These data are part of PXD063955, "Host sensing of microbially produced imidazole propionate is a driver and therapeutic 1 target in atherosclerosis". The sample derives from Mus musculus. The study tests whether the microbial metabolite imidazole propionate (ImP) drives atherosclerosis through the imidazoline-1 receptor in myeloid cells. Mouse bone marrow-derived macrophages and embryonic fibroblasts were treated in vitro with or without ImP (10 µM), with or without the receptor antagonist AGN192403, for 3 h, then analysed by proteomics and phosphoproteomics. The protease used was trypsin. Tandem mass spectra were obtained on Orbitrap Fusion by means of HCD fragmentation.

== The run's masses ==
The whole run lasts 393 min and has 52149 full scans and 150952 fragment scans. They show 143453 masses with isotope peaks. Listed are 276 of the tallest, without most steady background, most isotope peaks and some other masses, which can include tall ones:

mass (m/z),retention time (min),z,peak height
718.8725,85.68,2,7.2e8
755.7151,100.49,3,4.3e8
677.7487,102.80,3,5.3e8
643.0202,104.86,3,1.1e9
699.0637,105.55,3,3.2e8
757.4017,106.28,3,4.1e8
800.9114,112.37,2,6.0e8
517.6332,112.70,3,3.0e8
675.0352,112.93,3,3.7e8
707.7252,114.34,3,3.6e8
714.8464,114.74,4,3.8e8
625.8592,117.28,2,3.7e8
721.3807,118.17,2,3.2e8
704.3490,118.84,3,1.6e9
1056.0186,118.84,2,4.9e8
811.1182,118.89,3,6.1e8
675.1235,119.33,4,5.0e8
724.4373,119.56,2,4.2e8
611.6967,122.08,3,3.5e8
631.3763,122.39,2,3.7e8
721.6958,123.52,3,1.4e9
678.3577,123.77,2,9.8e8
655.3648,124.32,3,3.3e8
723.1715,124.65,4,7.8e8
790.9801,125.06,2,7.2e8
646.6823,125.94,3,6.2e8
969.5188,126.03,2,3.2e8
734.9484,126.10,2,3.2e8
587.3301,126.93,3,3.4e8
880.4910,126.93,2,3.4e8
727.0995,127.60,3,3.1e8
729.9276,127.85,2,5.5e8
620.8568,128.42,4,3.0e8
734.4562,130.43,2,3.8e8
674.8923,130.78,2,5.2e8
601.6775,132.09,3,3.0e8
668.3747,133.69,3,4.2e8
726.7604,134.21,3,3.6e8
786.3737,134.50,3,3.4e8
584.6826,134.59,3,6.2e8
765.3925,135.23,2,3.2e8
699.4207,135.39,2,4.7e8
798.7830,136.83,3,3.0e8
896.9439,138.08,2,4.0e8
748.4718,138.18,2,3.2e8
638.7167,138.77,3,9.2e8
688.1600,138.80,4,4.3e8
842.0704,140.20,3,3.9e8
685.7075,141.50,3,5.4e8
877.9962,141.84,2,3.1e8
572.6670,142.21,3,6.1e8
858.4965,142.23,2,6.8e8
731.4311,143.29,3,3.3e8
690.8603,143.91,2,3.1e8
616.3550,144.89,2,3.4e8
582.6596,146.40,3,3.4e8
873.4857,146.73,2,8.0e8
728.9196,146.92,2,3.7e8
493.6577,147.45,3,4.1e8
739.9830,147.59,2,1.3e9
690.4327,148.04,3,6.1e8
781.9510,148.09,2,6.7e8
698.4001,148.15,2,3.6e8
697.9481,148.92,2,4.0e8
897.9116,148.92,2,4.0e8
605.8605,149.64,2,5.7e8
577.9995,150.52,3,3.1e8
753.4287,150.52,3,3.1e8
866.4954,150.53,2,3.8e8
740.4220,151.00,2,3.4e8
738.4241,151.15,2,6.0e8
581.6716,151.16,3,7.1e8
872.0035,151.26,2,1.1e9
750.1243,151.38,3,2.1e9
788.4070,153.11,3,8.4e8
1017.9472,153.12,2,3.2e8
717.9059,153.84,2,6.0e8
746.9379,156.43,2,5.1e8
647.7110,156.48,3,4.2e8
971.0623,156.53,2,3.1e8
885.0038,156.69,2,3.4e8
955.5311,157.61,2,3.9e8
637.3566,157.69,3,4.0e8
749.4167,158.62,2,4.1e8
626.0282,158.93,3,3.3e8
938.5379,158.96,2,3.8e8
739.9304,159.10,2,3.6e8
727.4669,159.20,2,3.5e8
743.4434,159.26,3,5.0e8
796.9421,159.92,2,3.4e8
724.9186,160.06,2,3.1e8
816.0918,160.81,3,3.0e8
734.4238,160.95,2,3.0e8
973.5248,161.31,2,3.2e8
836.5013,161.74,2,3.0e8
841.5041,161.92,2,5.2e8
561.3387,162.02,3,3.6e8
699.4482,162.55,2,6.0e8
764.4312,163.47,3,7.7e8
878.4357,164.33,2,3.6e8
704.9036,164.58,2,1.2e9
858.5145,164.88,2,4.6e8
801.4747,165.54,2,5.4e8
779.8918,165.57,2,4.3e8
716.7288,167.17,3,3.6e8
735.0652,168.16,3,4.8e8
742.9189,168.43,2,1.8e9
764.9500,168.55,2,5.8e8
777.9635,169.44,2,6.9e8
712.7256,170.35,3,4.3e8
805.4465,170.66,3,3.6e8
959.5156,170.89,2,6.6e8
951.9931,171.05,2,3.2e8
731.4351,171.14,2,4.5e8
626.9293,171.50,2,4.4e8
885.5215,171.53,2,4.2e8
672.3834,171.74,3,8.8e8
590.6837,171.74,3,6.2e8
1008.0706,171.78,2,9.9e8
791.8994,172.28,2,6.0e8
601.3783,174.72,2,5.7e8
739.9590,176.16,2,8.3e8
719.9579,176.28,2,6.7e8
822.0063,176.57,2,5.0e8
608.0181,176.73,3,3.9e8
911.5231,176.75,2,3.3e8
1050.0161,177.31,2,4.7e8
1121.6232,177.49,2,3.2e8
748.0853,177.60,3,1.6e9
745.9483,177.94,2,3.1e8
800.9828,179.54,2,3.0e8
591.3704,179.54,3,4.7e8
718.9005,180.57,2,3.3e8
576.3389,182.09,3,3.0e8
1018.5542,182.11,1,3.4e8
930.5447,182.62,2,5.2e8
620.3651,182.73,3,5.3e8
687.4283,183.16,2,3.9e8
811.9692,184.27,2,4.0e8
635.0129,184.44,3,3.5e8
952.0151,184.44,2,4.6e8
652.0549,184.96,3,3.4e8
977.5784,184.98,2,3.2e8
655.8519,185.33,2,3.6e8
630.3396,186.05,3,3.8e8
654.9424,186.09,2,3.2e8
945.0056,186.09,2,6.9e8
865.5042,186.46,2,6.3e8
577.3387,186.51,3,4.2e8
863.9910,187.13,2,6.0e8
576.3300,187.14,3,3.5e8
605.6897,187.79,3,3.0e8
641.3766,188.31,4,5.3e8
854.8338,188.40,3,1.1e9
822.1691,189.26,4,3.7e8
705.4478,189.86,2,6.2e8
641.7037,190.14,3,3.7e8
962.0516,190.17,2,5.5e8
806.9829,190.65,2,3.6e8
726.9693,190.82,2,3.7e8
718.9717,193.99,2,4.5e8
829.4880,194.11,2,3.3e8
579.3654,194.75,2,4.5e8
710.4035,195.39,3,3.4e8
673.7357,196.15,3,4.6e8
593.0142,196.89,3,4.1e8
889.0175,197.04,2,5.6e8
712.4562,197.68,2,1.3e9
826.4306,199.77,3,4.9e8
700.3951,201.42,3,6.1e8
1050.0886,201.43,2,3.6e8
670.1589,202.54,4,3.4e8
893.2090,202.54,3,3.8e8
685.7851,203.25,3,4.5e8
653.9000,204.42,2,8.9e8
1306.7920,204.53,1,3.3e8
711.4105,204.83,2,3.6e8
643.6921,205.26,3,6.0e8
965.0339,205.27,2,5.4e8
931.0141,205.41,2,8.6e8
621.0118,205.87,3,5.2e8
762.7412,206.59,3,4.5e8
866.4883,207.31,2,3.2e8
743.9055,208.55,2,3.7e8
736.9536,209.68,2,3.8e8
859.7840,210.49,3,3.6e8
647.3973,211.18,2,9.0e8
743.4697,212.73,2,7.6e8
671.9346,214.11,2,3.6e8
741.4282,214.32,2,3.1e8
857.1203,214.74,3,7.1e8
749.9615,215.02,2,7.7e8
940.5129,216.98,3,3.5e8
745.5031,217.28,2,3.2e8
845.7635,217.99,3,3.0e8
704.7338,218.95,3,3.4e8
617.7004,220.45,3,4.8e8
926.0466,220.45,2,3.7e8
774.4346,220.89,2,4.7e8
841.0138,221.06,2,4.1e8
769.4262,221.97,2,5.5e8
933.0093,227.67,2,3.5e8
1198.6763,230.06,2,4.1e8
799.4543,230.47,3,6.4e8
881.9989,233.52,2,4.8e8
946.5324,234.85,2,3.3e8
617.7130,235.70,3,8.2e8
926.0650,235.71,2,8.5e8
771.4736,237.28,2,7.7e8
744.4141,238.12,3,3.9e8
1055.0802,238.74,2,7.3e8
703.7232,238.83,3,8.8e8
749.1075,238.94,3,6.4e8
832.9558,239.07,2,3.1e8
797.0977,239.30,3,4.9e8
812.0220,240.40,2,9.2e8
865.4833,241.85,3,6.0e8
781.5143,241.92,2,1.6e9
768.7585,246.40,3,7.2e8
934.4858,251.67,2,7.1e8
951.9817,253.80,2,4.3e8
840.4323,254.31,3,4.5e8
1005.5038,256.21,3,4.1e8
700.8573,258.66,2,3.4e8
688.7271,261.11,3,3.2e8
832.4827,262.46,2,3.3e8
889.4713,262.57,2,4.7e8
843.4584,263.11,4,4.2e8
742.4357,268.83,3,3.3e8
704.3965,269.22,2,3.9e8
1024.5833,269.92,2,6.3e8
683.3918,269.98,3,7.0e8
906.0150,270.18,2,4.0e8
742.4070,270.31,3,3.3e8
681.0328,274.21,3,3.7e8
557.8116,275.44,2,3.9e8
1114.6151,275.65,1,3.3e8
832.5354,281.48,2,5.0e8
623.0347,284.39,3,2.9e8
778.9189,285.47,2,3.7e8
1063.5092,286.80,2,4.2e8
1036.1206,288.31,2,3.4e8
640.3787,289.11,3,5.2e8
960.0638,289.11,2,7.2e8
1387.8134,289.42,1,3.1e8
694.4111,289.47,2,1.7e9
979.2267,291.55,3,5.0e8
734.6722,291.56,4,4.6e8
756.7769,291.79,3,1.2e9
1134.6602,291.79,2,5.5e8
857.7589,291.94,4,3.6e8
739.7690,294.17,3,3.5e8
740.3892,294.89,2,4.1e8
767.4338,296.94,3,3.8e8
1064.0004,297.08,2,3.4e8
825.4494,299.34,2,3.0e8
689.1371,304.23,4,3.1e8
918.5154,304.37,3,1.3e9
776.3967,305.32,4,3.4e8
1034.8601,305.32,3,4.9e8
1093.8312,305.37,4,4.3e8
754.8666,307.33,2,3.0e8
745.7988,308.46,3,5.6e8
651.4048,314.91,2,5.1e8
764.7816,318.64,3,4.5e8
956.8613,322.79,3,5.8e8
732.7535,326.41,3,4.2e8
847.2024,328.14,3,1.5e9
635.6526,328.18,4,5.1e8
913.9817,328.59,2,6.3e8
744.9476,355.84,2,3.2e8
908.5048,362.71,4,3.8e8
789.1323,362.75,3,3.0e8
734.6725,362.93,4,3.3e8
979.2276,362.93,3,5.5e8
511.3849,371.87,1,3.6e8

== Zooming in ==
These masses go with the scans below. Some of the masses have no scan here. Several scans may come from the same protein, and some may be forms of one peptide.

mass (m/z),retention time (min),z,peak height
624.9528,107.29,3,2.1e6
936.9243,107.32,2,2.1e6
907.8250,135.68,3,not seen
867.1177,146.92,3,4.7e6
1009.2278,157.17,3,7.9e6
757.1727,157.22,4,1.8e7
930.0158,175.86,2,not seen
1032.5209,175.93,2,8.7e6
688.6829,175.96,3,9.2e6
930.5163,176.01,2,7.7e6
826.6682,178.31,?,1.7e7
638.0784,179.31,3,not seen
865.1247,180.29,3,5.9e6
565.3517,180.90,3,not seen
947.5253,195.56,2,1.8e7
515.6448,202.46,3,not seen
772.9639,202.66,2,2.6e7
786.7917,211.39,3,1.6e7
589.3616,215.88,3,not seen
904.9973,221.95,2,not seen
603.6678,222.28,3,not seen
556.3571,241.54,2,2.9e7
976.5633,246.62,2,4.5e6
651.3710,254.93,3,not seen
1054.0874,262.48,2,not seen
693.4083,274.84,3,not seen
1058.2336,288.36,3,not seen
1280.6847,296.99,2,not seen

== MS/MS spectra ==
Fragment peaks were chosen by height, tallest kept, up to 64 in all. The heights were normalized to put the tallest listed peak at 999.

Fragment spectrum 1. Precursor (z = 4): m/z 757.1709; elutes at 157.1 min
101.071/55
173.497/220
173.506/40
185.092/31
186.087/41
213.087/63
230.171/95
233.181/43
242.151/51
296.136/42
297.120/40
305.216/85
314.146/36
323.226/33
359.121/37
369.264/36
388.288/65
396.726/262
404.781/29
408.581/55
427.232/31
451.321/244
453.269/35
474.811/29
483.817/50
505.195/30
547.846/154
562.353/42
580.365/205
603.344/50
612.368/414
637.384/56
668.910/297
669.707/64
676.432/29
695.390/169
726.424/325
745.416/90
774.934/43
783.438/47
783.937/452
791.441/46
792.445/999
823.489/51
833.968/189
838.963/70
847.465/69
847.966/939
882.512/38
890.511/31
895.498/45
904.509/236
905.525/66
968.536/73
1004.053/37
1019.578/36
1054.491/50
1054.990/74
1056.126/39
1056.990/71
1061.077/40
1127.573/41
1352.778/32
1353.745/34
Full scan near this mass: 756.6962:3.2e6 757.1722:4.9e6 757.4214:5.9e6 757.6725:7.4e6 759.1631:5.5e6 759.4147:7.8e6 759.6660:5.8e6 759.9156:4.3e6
Possible sequences:
1) [TMTpro]-K[TMTpro]AGTQELDDQIQANLPDEK[TMTpro] (prob. 99%)
Fragment assignments:
y4: 792.445
b10++: 847.966
b9++: 783.937
b6++: 612.368
b8++: 726.424
b7++: 668.910
y4++: 396.726
y1: 451.321
b11++: 904.509
y2: 580.365
y3: 695.390
b5++: 547.846
intact tag: 305.216
b12++: 968.536
b10-H2O++: 838.963
y5: 905.525
internal PD: 213.087
Q immonium: 101.071
internal QI: 242.151
b4++: 483.817
b11-H2O++: 895.498
b9-H2O++: 774.934
y2-H2O: 562.353
internal AN: 186.087
b14++: 1061.077
internal DDQ: 359.121
b13++: 1004.053
internal QAN: 314.146
y6: 1019.578
b1++: 369.264
y5++: 453.269
internal PD-CO: 185.092
internal IQAN: 427.232
b4-H2O++: 474.811
b2++: 404.781

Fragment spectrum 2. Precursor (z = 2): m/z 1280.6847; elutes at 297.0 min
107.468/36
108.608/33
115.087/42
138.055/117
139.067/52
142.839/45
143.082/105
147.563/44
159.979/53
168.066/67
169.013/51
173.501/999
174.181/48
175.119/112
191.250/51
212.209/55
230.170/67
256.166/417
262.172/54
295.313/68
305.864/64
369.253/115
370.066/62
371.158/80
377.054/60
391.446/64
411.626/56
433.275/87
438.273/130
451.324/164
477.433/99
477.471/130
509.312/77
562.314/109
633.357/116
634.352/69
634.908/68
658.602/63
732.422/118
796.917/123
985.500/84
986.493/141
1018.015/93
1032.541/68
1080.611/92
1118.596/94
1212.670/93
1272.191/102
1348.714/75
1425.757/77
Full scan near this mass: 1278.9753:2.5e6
Possible sequences:
1) [TMTpro]-QEAVSLFGPDLIPVTPASEER picked at isotope +1 (prob. 85%)
Fragment assignments:
b4: 732.422
b3: 633.357
y1: 175.119
b2: 562.314
b1: 433.275
y9: 985.500
b10: 1348.714

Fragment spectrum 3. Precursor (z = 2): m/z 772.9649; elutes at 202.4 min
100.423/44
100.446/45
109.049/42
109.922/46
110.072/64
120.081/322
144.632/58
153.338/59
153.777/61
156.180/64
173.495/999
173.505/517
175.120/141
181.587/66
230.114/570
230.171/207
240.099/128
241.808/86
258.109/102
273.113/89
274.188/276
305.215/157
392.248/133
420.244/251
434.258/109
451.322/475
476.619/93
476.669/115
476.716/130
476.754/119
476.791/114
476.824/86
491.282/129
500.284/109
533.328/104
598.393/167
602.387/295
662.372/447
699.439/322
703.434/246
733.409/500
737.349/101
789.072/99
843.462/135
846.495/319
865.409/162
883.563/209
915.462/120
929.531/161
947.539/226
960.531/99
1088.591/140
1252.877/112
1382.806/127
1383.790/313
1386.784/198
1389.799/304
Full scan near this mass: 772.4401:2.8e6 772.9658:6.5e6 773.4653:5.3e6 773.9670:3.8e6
Possible sequences:
1) [TMTpro]-DLEAITFK[TMTpro] (prob. 99%)
Fragment assignments:
b4: 733.409
y1: 451.322
b3: 662.372
y3: 699.439
F immonium: 120.081
b5: 846.495
b1: 420.244
b6: 947.539
y5: 883.563
y2: 598.393
b6-H2O: 929.531
intact tag: 305.215
a1: 392.248
b2: 533.328

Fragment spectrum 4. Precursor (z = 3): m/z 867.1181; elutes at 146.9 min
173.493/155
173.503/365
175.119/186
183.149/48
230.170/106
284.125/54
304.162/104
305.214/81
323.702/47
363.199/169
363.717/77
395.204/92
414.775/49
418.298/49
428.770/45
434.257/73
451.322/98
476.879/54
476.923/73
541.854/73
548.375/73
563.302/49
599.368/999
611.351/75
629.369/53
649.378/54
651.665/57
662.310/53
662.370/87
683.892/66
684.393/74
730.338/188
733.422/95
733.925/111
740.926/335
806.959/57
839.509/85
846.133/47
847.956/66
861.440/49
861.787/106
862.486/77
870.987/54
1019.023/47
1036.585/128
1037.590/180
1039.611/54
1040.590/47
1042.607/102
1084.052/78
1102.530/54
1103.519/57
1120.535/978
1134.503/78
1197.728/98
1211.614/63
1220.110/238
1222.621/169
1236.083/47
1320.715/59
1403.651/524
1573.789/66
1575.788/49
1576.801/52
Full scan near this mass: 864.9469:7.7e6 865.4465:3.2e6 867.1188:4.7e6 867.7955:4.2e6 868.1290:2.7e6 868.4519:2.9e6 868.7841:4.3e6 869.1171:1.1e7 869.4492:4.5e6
Possible sequences:
1) [TMTpro]-EEIK[TMTpro]EEVFQEPAEEER (prob. 90%)
Fragment assignments:
y6: 730.338
y1: 175.119
b7++ M+1: 733.925
y2: 304.162
b7++: 733.422
intact tag: 305.214
y9: 1134.503
b6++ M+1: 684.393
b1: 434.257
b6++: 683.892
b8++: 806.959
b9++: 870.987
b2: 563.302
prec-NH3+++: 861.440
y14++: 1019.023

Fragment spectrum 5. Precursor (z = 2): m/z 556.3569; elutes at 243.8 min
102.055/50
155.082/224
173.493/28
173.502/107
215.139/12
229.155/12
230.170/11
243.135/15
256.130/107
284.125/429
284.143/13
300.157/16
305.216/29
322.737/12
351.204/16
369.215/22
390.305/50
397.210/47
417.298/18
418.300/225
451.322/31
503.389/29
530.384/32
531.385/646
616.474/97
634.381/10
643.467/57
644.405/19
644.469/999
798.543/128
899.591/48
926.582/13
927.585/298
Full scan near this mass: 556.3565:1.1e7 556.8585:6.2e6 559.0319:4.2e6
Possible sequences: unknown

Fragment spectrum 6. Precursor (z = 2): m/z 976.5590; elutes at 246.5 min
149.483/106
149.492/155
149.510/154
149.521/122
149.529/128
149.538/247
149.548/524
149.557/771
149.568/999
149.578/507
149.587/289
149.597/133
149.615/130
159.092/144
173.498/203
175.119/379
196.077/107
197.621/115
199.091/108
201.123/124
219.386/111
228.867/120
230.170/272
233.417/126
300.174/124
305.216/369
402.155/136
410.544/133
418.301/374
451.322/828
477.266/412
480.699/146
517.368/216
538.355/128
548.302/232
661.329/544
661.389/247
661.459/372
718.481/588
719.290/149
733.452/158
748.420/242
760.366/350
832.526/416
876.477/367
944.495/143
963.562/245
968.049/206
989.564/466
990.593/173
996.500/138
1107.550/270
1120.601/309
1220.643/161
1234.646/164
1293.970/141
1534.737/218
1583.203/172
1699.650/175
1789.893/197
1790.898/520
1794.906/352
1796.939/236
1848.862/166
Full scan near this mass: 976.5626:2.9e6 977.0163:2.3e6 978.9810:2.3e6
Possible sequences:
1) [TMTpro]-GDALSQLMNGPIK[TMTpro] (prob. 99%)
Fragment assignments:
y1: 451.322
y4: 718.481
b7: 989.564
y5: 832.526
b2: 477.266
y3: 661.459
intact tag: 305.216
b6: 876.477
b8: 1120.601
b4: 661.389
y6: 963.562
b5: 748.420
b3: 548.302
prec-NH3++: 968.049
b9: 1234.646

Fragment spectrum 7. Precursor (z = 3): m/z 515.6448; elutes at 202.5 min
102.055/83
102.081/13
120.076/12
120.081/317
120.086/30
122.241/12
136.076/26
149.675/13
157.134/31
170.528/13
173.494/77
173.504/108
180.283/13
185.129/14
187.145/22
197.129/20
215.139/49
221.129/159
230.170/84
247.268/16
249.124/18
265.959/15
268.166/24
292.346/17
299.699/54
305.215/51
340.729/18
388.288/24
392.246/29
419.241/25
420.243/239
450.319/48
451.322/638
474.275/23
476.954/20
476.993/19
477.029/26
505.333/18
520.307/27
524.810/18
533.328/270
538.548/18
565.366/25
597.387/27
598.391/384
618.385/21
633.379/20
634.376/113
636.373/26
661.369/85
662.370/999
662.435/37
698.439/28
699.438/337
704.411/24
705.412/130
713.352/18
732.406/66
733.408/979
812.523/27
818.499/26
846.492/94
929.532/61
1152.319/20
The same neutral mass as scan 3, at another charge and at about the same time. The peaks in common include scan 3's b1, b2, b3, b4, b5, y1, y2 and y3.
Possible sequences:
1) [TMTpro]-DLEAITFK[TMTpro] (prob. 99%)
Fragment assignments:
b3: 662.370
b4: 733.408
y1: 451.322
y2: 598.391
y3: 699.438
F immonium: 120.081
b2: 533.328
b1: 420.243
internal TF-CO: 221.129
a4: 705.412
a3: 634.376
b5: 846.492
E immonium: 102.055
b6-H2O: 929.532
y2++: 299.699
intact tag: 305.215
internal IT: 215.139
internal AI-CO: 157.134
a1: 392.246
y4: 812.523
a5: 818.499
internal IT-CO: 187.145
internal IT-H2O: 197.129
a2: 505.333
internal TF: 249.124
internal AI: 185.129

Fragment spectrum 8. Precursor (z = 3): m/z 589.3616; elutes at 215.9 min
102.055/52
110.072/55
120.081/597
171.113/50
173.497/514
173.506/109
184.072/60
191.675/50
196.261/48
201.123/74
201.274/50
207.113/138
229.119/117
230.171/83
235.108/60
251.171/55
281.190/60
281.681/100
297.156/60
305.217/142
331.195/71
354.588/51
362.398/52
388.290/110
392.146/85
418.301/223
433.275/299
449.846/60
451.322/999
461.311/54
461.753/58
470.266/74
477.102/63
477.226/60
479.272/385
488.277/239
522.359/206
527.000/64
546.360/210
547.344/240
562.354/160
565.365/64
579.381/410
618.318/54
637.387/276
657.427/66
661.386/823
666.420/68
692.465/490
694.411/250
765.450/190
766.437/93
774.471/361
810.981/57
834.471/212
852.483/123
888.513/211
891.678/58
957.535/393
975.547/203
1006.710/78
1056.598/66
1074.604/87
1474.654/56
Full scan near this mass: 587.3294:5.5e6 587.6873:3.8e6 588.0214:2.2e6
Possible sequences:
1) [TMTpro]-QIDLNSVLQK[TMTpro] (prob. 99%)
Fragment assignments:
y1: 451.322
b3: 661.386
y3: 692.465
y2: 579.381
b6-H2O: 957.535
b4: 774.471
b1: 433.275
b5: 888.513
b2: 546.360
b6: 975.547
y2-NH3: 562.354
intact tag: 305.217
internal ID: 229.119
y2-NH3++: 281.681
internal ID-CO: 201.123
b7-H2O: 1056.598

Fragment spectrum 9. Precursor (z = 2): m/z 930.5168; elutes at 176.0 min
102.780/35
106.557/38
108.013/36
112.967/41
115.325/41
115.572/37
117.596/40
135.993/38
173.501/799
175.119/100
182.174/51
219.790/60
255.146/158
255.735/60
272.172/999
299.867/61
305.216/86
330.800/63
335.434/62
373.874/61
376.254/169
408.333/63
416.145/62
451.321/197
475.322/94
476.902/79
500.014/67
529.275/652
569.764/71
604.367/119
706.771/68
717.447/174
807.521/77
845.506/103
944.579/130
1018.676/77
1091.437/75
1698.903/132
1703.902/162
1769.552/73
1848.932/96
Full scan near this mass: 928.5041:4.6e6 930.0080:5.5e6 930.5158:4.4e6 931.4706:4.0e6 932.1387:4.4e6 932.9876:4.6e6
Possible sequences:
1) [TMTpro]-AVELQVLSAN[Deamidated]GAEPR picked at isotope +1 (prob. 90%)
Fragment assignments:
y2: 272.172
y5: 529.275
b4: 717.447
b1: 376.254
y2-NH3: 255.146
b6: 944.579
b3: 604.367
b5: 845.506
y1: 175.119
b2: 475.322
intact tag: 305.216

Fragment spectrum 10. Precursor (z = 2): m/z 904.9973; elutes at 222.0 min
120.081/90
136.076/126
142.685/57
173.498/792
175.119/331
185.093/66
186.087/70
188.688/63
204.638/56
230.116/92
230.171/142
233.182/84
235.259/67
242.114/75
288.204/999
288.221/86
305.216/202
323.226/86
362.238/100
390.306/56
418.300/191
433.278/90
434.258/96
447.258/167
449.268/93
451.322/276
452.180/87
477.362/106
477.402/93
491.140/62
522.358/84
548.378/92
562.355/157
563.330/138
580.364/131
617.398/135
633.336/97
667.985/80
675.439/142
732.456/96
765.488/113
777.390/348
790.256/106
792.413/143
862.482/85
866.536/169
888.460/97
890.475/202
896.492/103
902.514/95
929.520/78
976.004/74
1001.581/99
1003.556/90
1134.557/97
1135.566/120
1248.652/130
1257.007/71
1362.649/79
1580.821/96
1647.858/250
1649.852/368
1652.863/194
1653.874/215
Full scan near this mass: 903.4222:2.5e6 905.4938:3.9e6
Possible sequences:
1) [TMTpro]-GSLLGC[Carbamidomethyl]SINISDIR (prob. 99%)
Fragment assignments:
y2: 288.204
y1: 175.119
intact tag: 305.216
b3: 562.355
b4: 675.439
y10 M+1: 1135.566
prec-NH3++: 896.492
b1: 362.238
y10: 1134.557
b5: 732.456
b2: 449.268

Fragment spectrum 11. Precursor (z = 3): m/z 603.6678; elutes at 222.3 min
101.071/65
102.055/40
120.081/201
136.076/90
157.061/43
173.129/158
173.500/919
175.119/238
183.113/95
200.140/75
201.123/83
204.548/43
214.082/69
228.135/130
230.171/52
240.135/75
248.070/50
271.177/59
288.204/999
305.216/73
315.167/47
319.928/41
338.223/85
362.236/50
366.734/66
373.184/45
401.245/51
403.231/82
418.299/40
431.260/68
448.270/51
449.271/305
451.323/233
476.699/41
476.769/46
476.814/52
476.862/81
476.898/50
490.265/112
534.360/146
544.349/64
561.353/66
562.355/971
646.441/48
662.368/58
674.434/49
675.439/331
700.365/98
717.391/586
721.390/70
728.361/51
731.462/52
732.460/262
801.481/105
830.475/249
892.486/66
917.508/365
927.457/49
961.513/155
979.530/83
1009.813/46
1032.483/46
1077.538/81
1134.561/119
Same neutral mass as scan 10, in a different charge state and at about the same time. Recurring here: that scan's b1, b2, b3, b4, b5, y1, y2 and y10.
Possible sequences:
1) [TMTpro]-GSLLGC[Carbamidomethyl]SINISDIR (prob. 99%)
Fragment assignments:
y2: 288.204
b3: 562.355
y6: 717.391
y8: 917.508
b4: 675.439
b2: 449.271
b5: 732.460
y7: 830.475
y1: 175.119
internal SL-CO: 173.129
b7-H2O: 961.513
a3: 534.360
internal IN: 228.135
y10: 1134.561
y4: 490.265
y6-NH3: 700.365
internal SL-H2O: 183.113
internal SL: 201.123
b7: 979.530
y3: 403.231
y9: 1077.538
internal IN-CO: 200.140
intact tag: 305.216
b2-H2O: 431.260
b6: 892.486
b3-H2O: 544.349
y2-NH3: 271.177
internal C[Carbamidomethyl]S: 248.070
b1: 362.236
internal SIN: 315.167

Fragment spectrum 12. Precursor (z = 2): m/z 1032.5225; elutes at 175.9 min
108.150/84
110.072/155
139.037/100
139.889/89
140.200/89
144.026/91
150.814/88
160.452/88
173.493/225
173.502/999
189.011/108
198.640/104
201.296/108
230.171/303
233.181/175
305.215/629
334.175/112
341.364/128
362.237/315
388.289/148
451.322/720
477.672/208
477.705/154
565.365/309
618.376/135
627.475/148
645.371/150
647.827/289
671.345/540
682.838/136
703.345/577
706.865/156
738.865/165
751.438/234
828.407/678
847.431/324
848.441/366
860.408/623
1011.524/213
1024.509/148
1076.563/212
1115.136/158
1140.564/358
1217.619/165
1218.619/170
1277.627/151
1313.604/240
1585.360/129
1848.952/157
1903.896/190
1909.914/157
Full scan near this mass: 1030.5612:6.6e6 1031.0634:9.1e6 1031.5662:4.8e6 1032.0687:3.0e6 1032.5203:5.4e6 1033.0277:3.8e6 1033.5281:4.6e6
Possible sequences:
1) [TMTpro]-GPWSDSSYEWNK[TMTpro] (prob. 99%)
Fragment assignments:
y1: 451.322
intact tag: 305.215
b5: 847.431
b1: 362.237
y2: 565.365
b9: 1313.604
y7 M+1: 1218.619
y7: 1217.619
b3: 645.371

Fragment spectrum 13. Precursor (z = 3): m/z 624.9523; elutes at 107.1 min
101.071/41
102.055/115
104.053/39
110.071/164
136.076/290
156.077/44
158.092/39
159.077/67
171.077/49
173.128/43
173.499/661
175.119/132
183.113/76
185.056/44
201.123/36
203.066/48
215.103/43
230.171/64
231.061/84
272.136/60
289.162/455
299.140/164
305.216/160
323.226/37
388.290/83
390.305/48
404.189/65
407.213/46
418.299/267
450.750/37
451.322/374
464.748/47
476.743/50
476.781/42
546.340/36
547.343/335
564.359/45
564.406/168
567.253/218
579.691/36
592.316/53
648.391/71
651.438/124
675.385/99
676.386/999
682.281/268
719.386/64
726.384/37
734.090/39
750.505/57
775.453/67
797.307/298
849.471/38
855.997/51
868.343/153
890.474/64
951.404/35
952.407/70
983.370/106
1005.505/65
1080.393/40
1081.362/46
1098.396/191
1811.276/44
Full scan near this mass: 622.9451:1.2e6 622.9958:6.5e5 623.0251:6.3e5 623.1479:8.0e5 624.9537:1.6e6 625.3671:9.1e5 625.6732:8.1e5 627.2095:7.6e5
Possible sequences:
1) [TMTpro]-LEEVDDADDYDNR (prob. 99%)
Fragment assignments:
b3: 676.386
y2: 289.162
b2: 547.343
y6: 797.307
Y immonium: 136.076
y5: 682.281
b1: 418.299
y4: 567.253
y9: 1098.396
intact tag: 305.216
y7: 868.343
y1: 175.119
E immonium: 102.055
y8: 983.370
internal DD: 231.061
a3: 648.391
b4: 775.453
b6: 1005.505
y3: 404.189
b5: 890.474
y2-NH3: 272.136
a1: 390.305
internal DD-CO: 203.066
y9-NH3: 1081.362
internal VD: 215.103
y9-H2O: 1080.393
y1-NH3: 158.092

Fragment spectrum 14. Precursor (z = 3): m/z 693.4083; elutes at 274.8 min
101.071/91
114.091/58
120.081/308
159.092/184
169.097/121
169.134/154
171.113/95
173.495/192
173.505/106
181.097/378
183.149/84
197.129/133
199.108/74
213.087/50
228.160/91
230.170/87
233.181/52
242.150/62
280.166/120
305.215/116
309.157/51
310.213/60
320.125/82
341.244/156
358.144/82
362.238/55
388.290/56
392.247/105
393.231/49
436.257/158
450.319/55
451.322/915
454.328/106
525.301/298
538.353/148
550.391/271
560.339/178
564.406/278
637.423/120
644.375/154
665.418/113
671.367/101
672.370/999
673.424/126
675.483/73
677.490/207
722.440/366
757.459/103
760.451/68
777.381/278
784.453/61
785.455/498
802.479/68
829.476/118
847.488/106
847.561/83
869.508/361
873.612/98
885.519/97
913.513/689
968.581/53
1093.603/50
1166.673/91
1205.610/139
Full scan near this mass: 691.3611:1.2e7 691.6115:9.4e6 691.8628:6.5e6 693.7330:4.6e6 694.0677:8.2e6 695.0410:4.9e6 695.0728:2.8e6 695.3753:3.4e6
Possible sequences:
1) [TMTpro]-SPALSSWGDPVLLK[TMTpro] (prob. 99%)
Fragment assignments:
y1: 451.322
y2: 564.406
y3: 677.490
W immonium: 159.092
b3: 560.339
b9: 1205.610
b4: 673.424
b6-H2O: 829.476
intact tag: 305.215
b6: 847.488
b1: 392.247
y5: 873.612
b5: 760.451
internal PVL: 310.213
Likely also present: [TMTpro]-GYFIQPTVFGDVK[TMTpro] (3+), giving b2 525.301, y2 550.391, y3 665.418, b3 672.370, y4 722.440, b4 785.455, y5 869.508, b5 913.513, y6 968.581, y8 1166.673

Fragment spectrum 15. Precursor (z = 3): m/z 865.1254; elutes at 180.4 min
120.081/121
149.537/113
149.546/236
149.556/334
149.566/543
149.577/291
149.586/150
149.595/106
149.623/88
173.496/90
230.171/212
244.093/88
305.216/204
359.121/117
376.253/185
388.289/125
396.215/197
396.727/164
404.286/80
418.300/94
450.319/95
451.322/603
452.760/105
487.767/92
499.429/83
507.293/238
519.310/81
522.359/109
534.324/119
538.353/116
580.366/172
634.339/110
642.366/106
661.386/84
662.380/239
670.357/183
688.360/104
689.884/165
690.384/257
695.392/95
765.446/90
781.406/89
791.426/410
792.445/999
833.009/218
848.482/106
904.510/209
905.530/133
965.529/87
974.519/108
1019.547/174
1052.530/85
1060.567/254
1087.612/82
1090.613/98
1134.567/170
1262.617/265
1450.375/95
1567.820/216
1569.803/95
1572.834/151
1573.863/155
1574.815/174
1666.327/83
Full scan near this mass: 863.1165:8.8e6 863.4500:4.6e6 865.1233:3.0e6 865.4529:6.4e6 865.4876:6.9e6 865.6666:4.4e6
Against scan 1, the neutral mass is about 432.30 Da lighter. Shared peaks include that scan's y1, y2, y3, y4, y4++ and y5.
Possible sequences:
1) [TMTpro]-AGTQELDDQIQANLPDEK[TMTpro] (prob. 99%)
Fragment assignments:
y4: 792.445
y1: 451.322
b5: 791.426
b9: 1262.617
b4: 662.380
b6: 904.510
intact tag: 305.216
b1: 376.253
b7: 1019.547
b12: 1574.815
y2: 580.366
b8: 1134.567
y4++: 396.727
y5: 905.530
b3: 534.324
internal DDQ: 359.121
y7: 1090.613
y3: 695.392

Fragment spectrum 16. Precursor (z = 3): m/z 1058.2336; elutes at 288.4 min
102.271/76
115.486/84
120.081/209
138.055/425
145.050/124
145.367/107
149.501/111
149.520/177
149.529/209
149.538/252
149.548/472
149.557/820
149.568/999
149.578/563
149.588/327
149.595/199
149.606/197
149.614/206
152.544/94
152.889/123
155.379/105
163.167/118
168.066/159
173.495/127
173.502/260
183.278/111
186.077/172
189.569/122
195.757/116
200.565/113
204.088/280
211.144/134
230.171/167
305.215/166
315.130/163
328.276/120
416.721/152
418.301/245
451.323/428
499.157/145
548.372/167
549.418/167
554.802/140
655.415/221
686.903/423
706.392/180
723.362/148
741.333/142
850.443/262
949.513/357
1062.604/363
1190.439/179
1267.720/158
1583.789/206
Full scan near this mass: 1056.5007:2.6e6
Possible sequences:
1) [TMTpro]-C[Carbamidomethyl]LQSGVLFQDEAFPPVSHSLGFK[TMTpro] picked at isotope +1 (prob. 85%)
Fragment assignments:
y1: 451.323
y10++: 686.903
b7: 1062.604
b6: 949.513
b5: 850.443
y3: 655.415
F immonium: 120.081
b3: 706.392
intact tag: 305.215

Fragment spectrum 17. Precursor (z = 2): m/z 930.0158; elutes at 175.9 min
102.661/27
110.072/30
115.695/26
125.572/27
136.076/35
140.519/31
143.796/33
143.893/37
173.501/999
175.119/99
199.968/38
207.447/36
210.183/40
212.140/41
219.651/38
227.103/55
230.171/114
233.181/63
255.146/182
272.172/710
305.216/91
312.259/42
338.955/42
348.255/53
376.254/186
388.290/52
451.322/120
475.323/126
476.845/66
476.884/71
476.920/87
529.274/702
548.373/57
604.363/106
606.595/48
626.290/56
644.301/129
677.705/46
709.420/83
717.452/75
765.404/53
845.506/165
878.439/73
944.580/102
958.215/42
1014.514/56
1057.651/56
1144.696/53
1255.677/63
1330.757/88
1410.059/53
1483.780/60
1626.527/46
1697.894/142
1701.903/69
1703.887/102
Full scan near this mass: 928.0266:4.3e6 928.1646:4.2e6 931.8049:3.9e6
Possible sequences:
1) [TMTpro]-AVELQVLSAN[Deamidated]GAEPR (prob. 99%)
Fragment assignments:
y2: 272.172
y5: 529.274
b1: 376.254
y2-NH3: 255.146
b5: 845.506
y6: 644.301
b2: 475.323
b3: 604.363
b6: 944.580
y1: 175.119
intact tag: 305.216
b10: 1330.757
b4: 717.452
y12: 1255.677
y14: 1483.780
y6-H2O: 626.290
y10: 1014.514
b7: 1057.651
internal EP: 227.103
a1: 348.255
b8: 1144.696

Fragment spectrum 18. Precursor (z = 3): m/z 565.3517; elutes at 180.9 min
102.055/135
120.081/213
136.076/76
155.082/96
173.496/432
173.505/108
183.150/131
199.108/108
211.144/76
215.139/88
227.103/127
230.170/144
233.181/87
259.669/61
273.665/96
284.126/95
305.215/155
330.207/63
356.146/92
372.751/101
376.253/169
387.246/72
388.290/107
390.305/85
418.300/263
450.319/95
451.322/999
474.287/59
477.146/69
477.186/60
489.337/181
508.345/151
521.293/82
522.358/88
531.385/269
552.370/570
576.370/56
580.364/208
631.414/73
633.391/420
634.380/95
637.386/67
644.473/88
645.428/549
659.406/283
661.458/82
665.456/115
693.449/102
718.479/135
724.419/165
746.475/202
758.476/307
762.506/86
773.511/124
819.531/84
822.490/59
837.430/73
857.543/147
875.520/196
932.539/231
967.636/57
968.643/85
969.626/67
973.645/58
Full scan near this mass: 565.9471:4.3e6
Possible sequences:
1) [TMTpro]-AISGLEGPLTK[TMTpro] (prob. 99%)
Fragment assignments:
y1: 451.322
y2: 552.370
b4: 633.391
b7: 932.539
b5: 746.475
b6: 875.520
b2: 489.337
b1: 376.253
intact tag: 305.215
a5: 718.479
E immonium: 102.055
y3: 665.456
y4-H2O++: 372.751
internal EGP: 284.126
y4: 762.506
y5: 819.531
b3: 576.370

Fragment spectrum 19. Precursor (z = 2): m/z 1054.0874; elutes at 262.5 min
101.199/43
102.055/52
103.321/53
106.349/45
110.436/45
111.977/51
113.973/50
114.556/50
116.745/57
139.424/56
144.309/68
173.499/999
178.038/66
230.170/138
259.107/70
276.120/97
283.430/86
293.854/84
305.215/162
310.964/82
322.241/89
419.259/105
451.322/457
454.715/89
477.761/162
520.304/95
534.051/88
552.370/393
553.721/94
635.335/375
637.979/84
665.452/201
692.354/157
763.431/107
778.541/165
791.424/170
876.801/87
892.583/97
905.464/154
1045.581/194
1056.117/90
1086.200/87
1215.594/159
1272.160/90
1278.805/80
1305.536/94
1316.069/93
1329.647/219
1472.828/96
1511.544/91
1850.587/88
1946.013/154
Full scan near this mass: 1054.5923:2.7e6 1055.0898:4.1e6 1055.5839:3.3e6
Possible sequences:
1) [TMTpro]-NTDGVNFYNILTK[TMTpro] (prob. 99%)
Fragment assignments:
y1: 451.322
y2: 552.370
b3: 635.335
b9: 1329.647
y3: 665.452
prec-NH3++: 1045.581
b5: 791.424
y4: 778.541
intact tag: 305.215
b8: 1215.594
b4: 692.354
b6: 905.464
a5: 763.431
b1: 419.259
y5: 892.583
y10: 1472.828
b2: 520.304

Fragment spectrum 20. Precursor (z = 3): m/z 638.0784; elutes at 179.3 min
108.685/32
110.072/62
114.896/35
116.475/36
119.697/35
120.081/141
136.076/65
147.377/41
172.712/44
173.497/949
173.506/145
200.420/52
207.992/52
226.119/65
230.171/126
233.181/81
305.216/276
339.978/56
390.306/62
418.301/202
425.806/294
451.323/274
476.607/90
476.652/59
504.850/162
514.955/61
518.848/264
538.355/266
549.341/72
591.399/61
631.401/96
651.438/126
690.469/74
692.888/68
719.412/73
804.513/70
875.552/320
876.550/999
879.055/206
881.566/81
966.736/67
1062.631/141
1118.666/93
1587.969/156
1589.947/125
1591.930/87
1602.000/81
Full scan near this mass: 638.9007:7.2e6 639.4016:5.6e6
Possible sequences:
1) [TMTpro]-LK[TMTpro]WPQLSK[TMTpro] (prob. 99%)
Fragment assignments:
y5: 876.550
b2++: 425.806
intact tag: 305.216
y1: 451.323
y2: 538.355
b3++: 518.848
b1: 418.301
y6: 1062.631
y3: 651.438
b5++: 631.401
a1: 390.306

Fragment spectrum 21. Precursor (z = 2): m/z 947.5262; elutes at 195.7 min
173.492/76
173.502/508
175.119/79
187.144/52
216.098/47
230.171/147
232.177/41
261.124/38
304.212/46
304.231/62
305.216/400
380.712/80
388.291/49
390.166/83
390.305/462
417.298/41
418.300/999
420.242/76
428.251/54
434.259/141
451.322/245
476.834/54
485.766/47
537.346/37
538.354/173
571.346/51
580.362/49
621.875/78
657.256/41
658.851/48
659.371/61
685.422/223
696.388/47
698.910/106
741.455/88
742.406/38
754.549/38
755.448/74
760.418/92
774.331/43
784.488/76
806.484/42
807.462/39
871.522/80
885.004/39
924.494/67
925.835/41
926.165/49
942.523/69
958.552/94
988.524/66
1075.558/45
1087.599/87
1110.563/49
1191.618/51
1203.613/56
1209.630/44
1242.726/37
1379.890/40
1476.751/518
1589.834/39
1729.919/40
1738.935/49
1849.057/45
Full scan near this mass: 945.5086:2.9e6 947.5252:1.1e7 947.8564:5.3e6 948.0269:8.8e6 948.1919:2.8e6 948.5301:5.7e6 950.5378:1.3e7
Possible sequences:
1) [TMTpro]-IPYEESSVFSK[TMTpro] (prob. 99%)
Fragment assignments:
b1: 418.300
y10: 1476.751
a1: 390.305
intact tag: 305.216
y1: 451.322
y3: 685.422
y2: 538.354
y6: 958.552
y7: 1087.599
internal PYE: 390.166
y5: 871.522
y4: 784.488
b8-H2O: 1191.618
b7: 1110.563
b8: 1209.630
b4: 807.462
internal PY: 261.124

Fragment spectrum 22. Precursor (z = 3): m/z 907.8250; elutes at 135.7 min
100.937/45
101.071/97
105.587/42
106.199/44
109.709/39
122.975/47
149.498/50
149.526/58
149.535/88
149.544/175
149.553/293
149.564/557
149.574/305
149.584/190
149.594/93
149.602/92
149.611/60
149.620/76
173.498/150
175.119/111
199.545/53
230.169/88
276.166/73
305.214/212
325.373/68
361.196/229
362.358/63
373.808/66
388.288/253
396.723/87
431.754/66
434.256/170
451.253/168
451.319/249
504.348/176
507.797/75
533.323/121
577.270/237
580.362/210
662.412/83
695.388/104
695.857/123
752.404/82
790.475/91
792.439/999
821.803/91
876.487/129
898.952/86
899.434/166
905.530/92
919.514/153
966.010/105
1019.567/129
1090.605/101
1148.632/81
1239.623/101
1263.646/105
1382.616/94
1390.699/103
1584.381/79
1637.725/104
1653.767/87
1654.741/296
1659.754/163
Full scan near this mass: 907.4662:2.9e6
Against scan 1, this peptide measures about 304.20 Da lighter. The peaks in common include scan 1's y1, y2, y3, y4, y4++, y5 and y6. Moved by the same mass, divided by the ion's charge: scan 1's b10++ to 695.857, b11++ to 752.404.
Possible sequences:
1) K[TMTpro]AGTQELDDQIQANLPDEK[TMTpro] (prob. 99%)
Fragment assignments:
y4: 792.439
y1: 451.319
intact tag: 305.214
y2: 580.362
b2: 504.348
b6-H2O++: 451.253
b6: 919.514
y6: 1019.567
b10++: 695.857
y3: 695.388
b10: 1390.699
y7: 1090.605
Q immonium: 101.071
y5: 905.530
b5: 790.475
y4++: 396.723
b4: 662.412
b11++: 752.404
b7-H2O++: 507.797

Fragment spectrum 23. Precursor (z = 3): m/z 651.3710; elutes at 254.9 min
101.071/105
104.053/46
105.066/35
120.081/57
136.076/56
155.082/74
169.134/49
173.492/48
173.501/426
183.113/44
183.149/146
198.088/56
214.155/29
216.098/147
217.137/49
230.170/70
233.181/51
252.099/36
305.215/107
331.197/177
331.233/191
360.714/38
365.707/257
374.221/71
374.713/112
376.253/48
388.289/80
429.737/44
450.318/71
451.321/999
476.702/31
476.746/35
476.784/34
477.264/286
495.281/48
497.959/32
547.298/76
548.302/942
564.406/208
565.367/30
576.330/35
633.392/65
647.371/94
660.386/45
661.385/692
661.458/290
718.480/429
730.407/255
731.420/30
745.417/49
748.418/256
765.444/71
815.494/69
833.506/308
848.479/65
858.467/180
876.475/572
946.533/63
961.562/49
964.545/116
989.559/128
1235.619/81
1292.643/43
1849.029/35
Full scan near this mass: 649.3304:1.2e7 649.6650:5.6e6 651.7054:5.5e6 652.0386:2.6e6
The same neutral mass as scan 6, at another charge, but 8 min later. Shared peaks include scan 6's b3, b4, b5, b6, b7, y1, y3 and y4.
Possible sequences:
1) [TMTpro]-GDALSQLMNGPIK[TMTpro] (prob. 90%)
Fragment assignments:
y1: 451.321
b3: 548.302
b4: 661.385
b6: 876.475
y4: 718.480
y3: 661.458
b2: 477.264
b5: 748.418
b5-H2O: 730.407
y2: 564.406
y3++: 331.233
b6-H2O: 858.467
internal SQ: 216.098
b7: 989.559
intact tag: 305.215
Q immonium: 101.071
internal GP: 155.082
y5-NH3: 815.494
a6: 848.479
a4: 633.392
y6-NH3: 946.533
internal SQ-H2O: 198.088
a7: 961.562
M immonium: 104.053

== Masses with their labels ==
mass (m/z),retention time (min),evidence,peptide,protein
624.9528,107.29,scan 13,[TMTpro]-LEEVDDADDYDNR,Capn1
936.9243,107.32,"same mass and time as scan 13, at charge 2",[TMTpro]-LEEVDDADDYDNR,Capn1
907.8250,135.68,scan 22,K[TMTpro]AGTQELDDQIQANLPDEK[TMTpro],Capn1
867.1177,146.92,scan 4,[TMTpro]-EEIK[TMTpro]EEVFQEPAEEER,Rbm27
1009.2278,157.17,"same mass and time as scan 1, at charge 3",[TMTpro]-K[TMTpro]AGTQELDDQIQANLPDEK[TMTpro],Capn1
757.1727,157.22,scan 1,[TMTpro]-K[TMTpro]AGTQELDDQIQANLPDEK[TMTpro],Capn1
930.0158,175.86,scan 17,[TMTpro]-AVELQVLSAN[Deamidated]GAEPR,Hspbap1
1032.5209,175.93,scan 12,[TMTpro]-GPWSDSSYEWNK[TMTpro],Capn1
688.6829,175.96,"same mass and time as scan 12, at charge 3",[TMTpro]-GPWSDSSYEWNK[TMTpro],Capn1
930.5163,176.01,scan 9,[TMTpro]-AVELQVLSAN[Deamidated]GAEPR picked at isotope +1,Hspbap1
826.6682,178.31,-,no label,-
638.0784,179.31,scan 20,[TMTpro]-LK[TMTpro]WPQLSK[TMTpro],Scpep1
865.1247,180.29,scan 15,[TMTpro]-AGTQELDDQIQANLPDEK[TMTpro],Capn1
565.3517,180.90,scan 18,[TMTpro]-AISGLEGPLTK[TMTpro],Rbm27
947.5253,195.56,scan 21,[TMTpro]-IPYEESSVFSK[TMTpro],Hspbap1
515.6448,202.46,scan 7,[TMTpro]-DLEAITFK[TMTpro],Capn1
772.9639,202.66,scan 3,[TMTpro]-DLEAITFK[TMTpro],Capn1
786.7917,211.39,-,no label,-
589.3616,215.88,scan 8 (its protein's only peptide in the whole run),[TMTpro]-QIDLNSVLQK[TMTpro],Rnaset2b (rests on one peptide)
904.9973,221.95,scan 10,[TMTpro]-GSLLGC[Carbamidomethyl]SINISDIR,Capn1
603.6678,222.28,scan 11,[TMTpro]-GSLLGC[Carbamidomethyl]SINISDIR,Capn1
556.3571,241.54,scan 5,no label,-
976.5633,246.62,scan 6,[TMTpro]-GDALSQLMNGPIK[TMTpro],Scpep1
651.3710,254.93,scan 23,[TMTpro]-GDALSQLMNGPIK[TMTpro],Scpep1
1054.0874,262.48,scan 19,[TMTpro]-NTDGVNFYNILTK[TMTpro],Scpep1
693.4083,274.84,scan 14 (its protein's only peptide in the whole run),[TMTpro]-SPALSSWGDPVLLK[TMTpro],Pomgnt1 (rests on one peptide)
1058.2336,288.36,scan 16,[TMTpro]-C[Carbamidomethyl]LQSGVLFQDEAFPPVSHSLGFK[TMTpro] picked at isotope +1,Capn1
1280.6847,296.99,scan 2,[TMTpro]-QEAVSLFGPDLIPVTPASEER picked at isotope +1,Hspbap1

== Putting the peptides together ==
- Scans 1, 3, 7, 10, 11, 12, 13, 15, 16 and 22: 7 peptides of Calpain-1 catalytic subunit (Capn1, O35350). These scans cover residues 49-71, 245-266, 305-316, 401-413 and 517-535 of its 713 residues.
- Scans 2, 9, 17 and 21: 3 peptides of HSPB1-associated protein 1 (Hspbap1, Q8BK58). These scans cover residues 209-219, 341-355 and 378-398 of its 483 residues.
- Scans 4 and 18: 2 peptides of RNA-binding protein 27 (Rbm27, Q5SFM8). These scans cover residues 96-111 and 564-574 of its 1060 residues.
- Scans 6, 19, 20 and 23: 3 peptides of Retinoid-inducible serine carboxypeptidase (Scpep1, Q920A5). These scans cover residues 263-275, 306-318 and 386-393 of its 452 residues.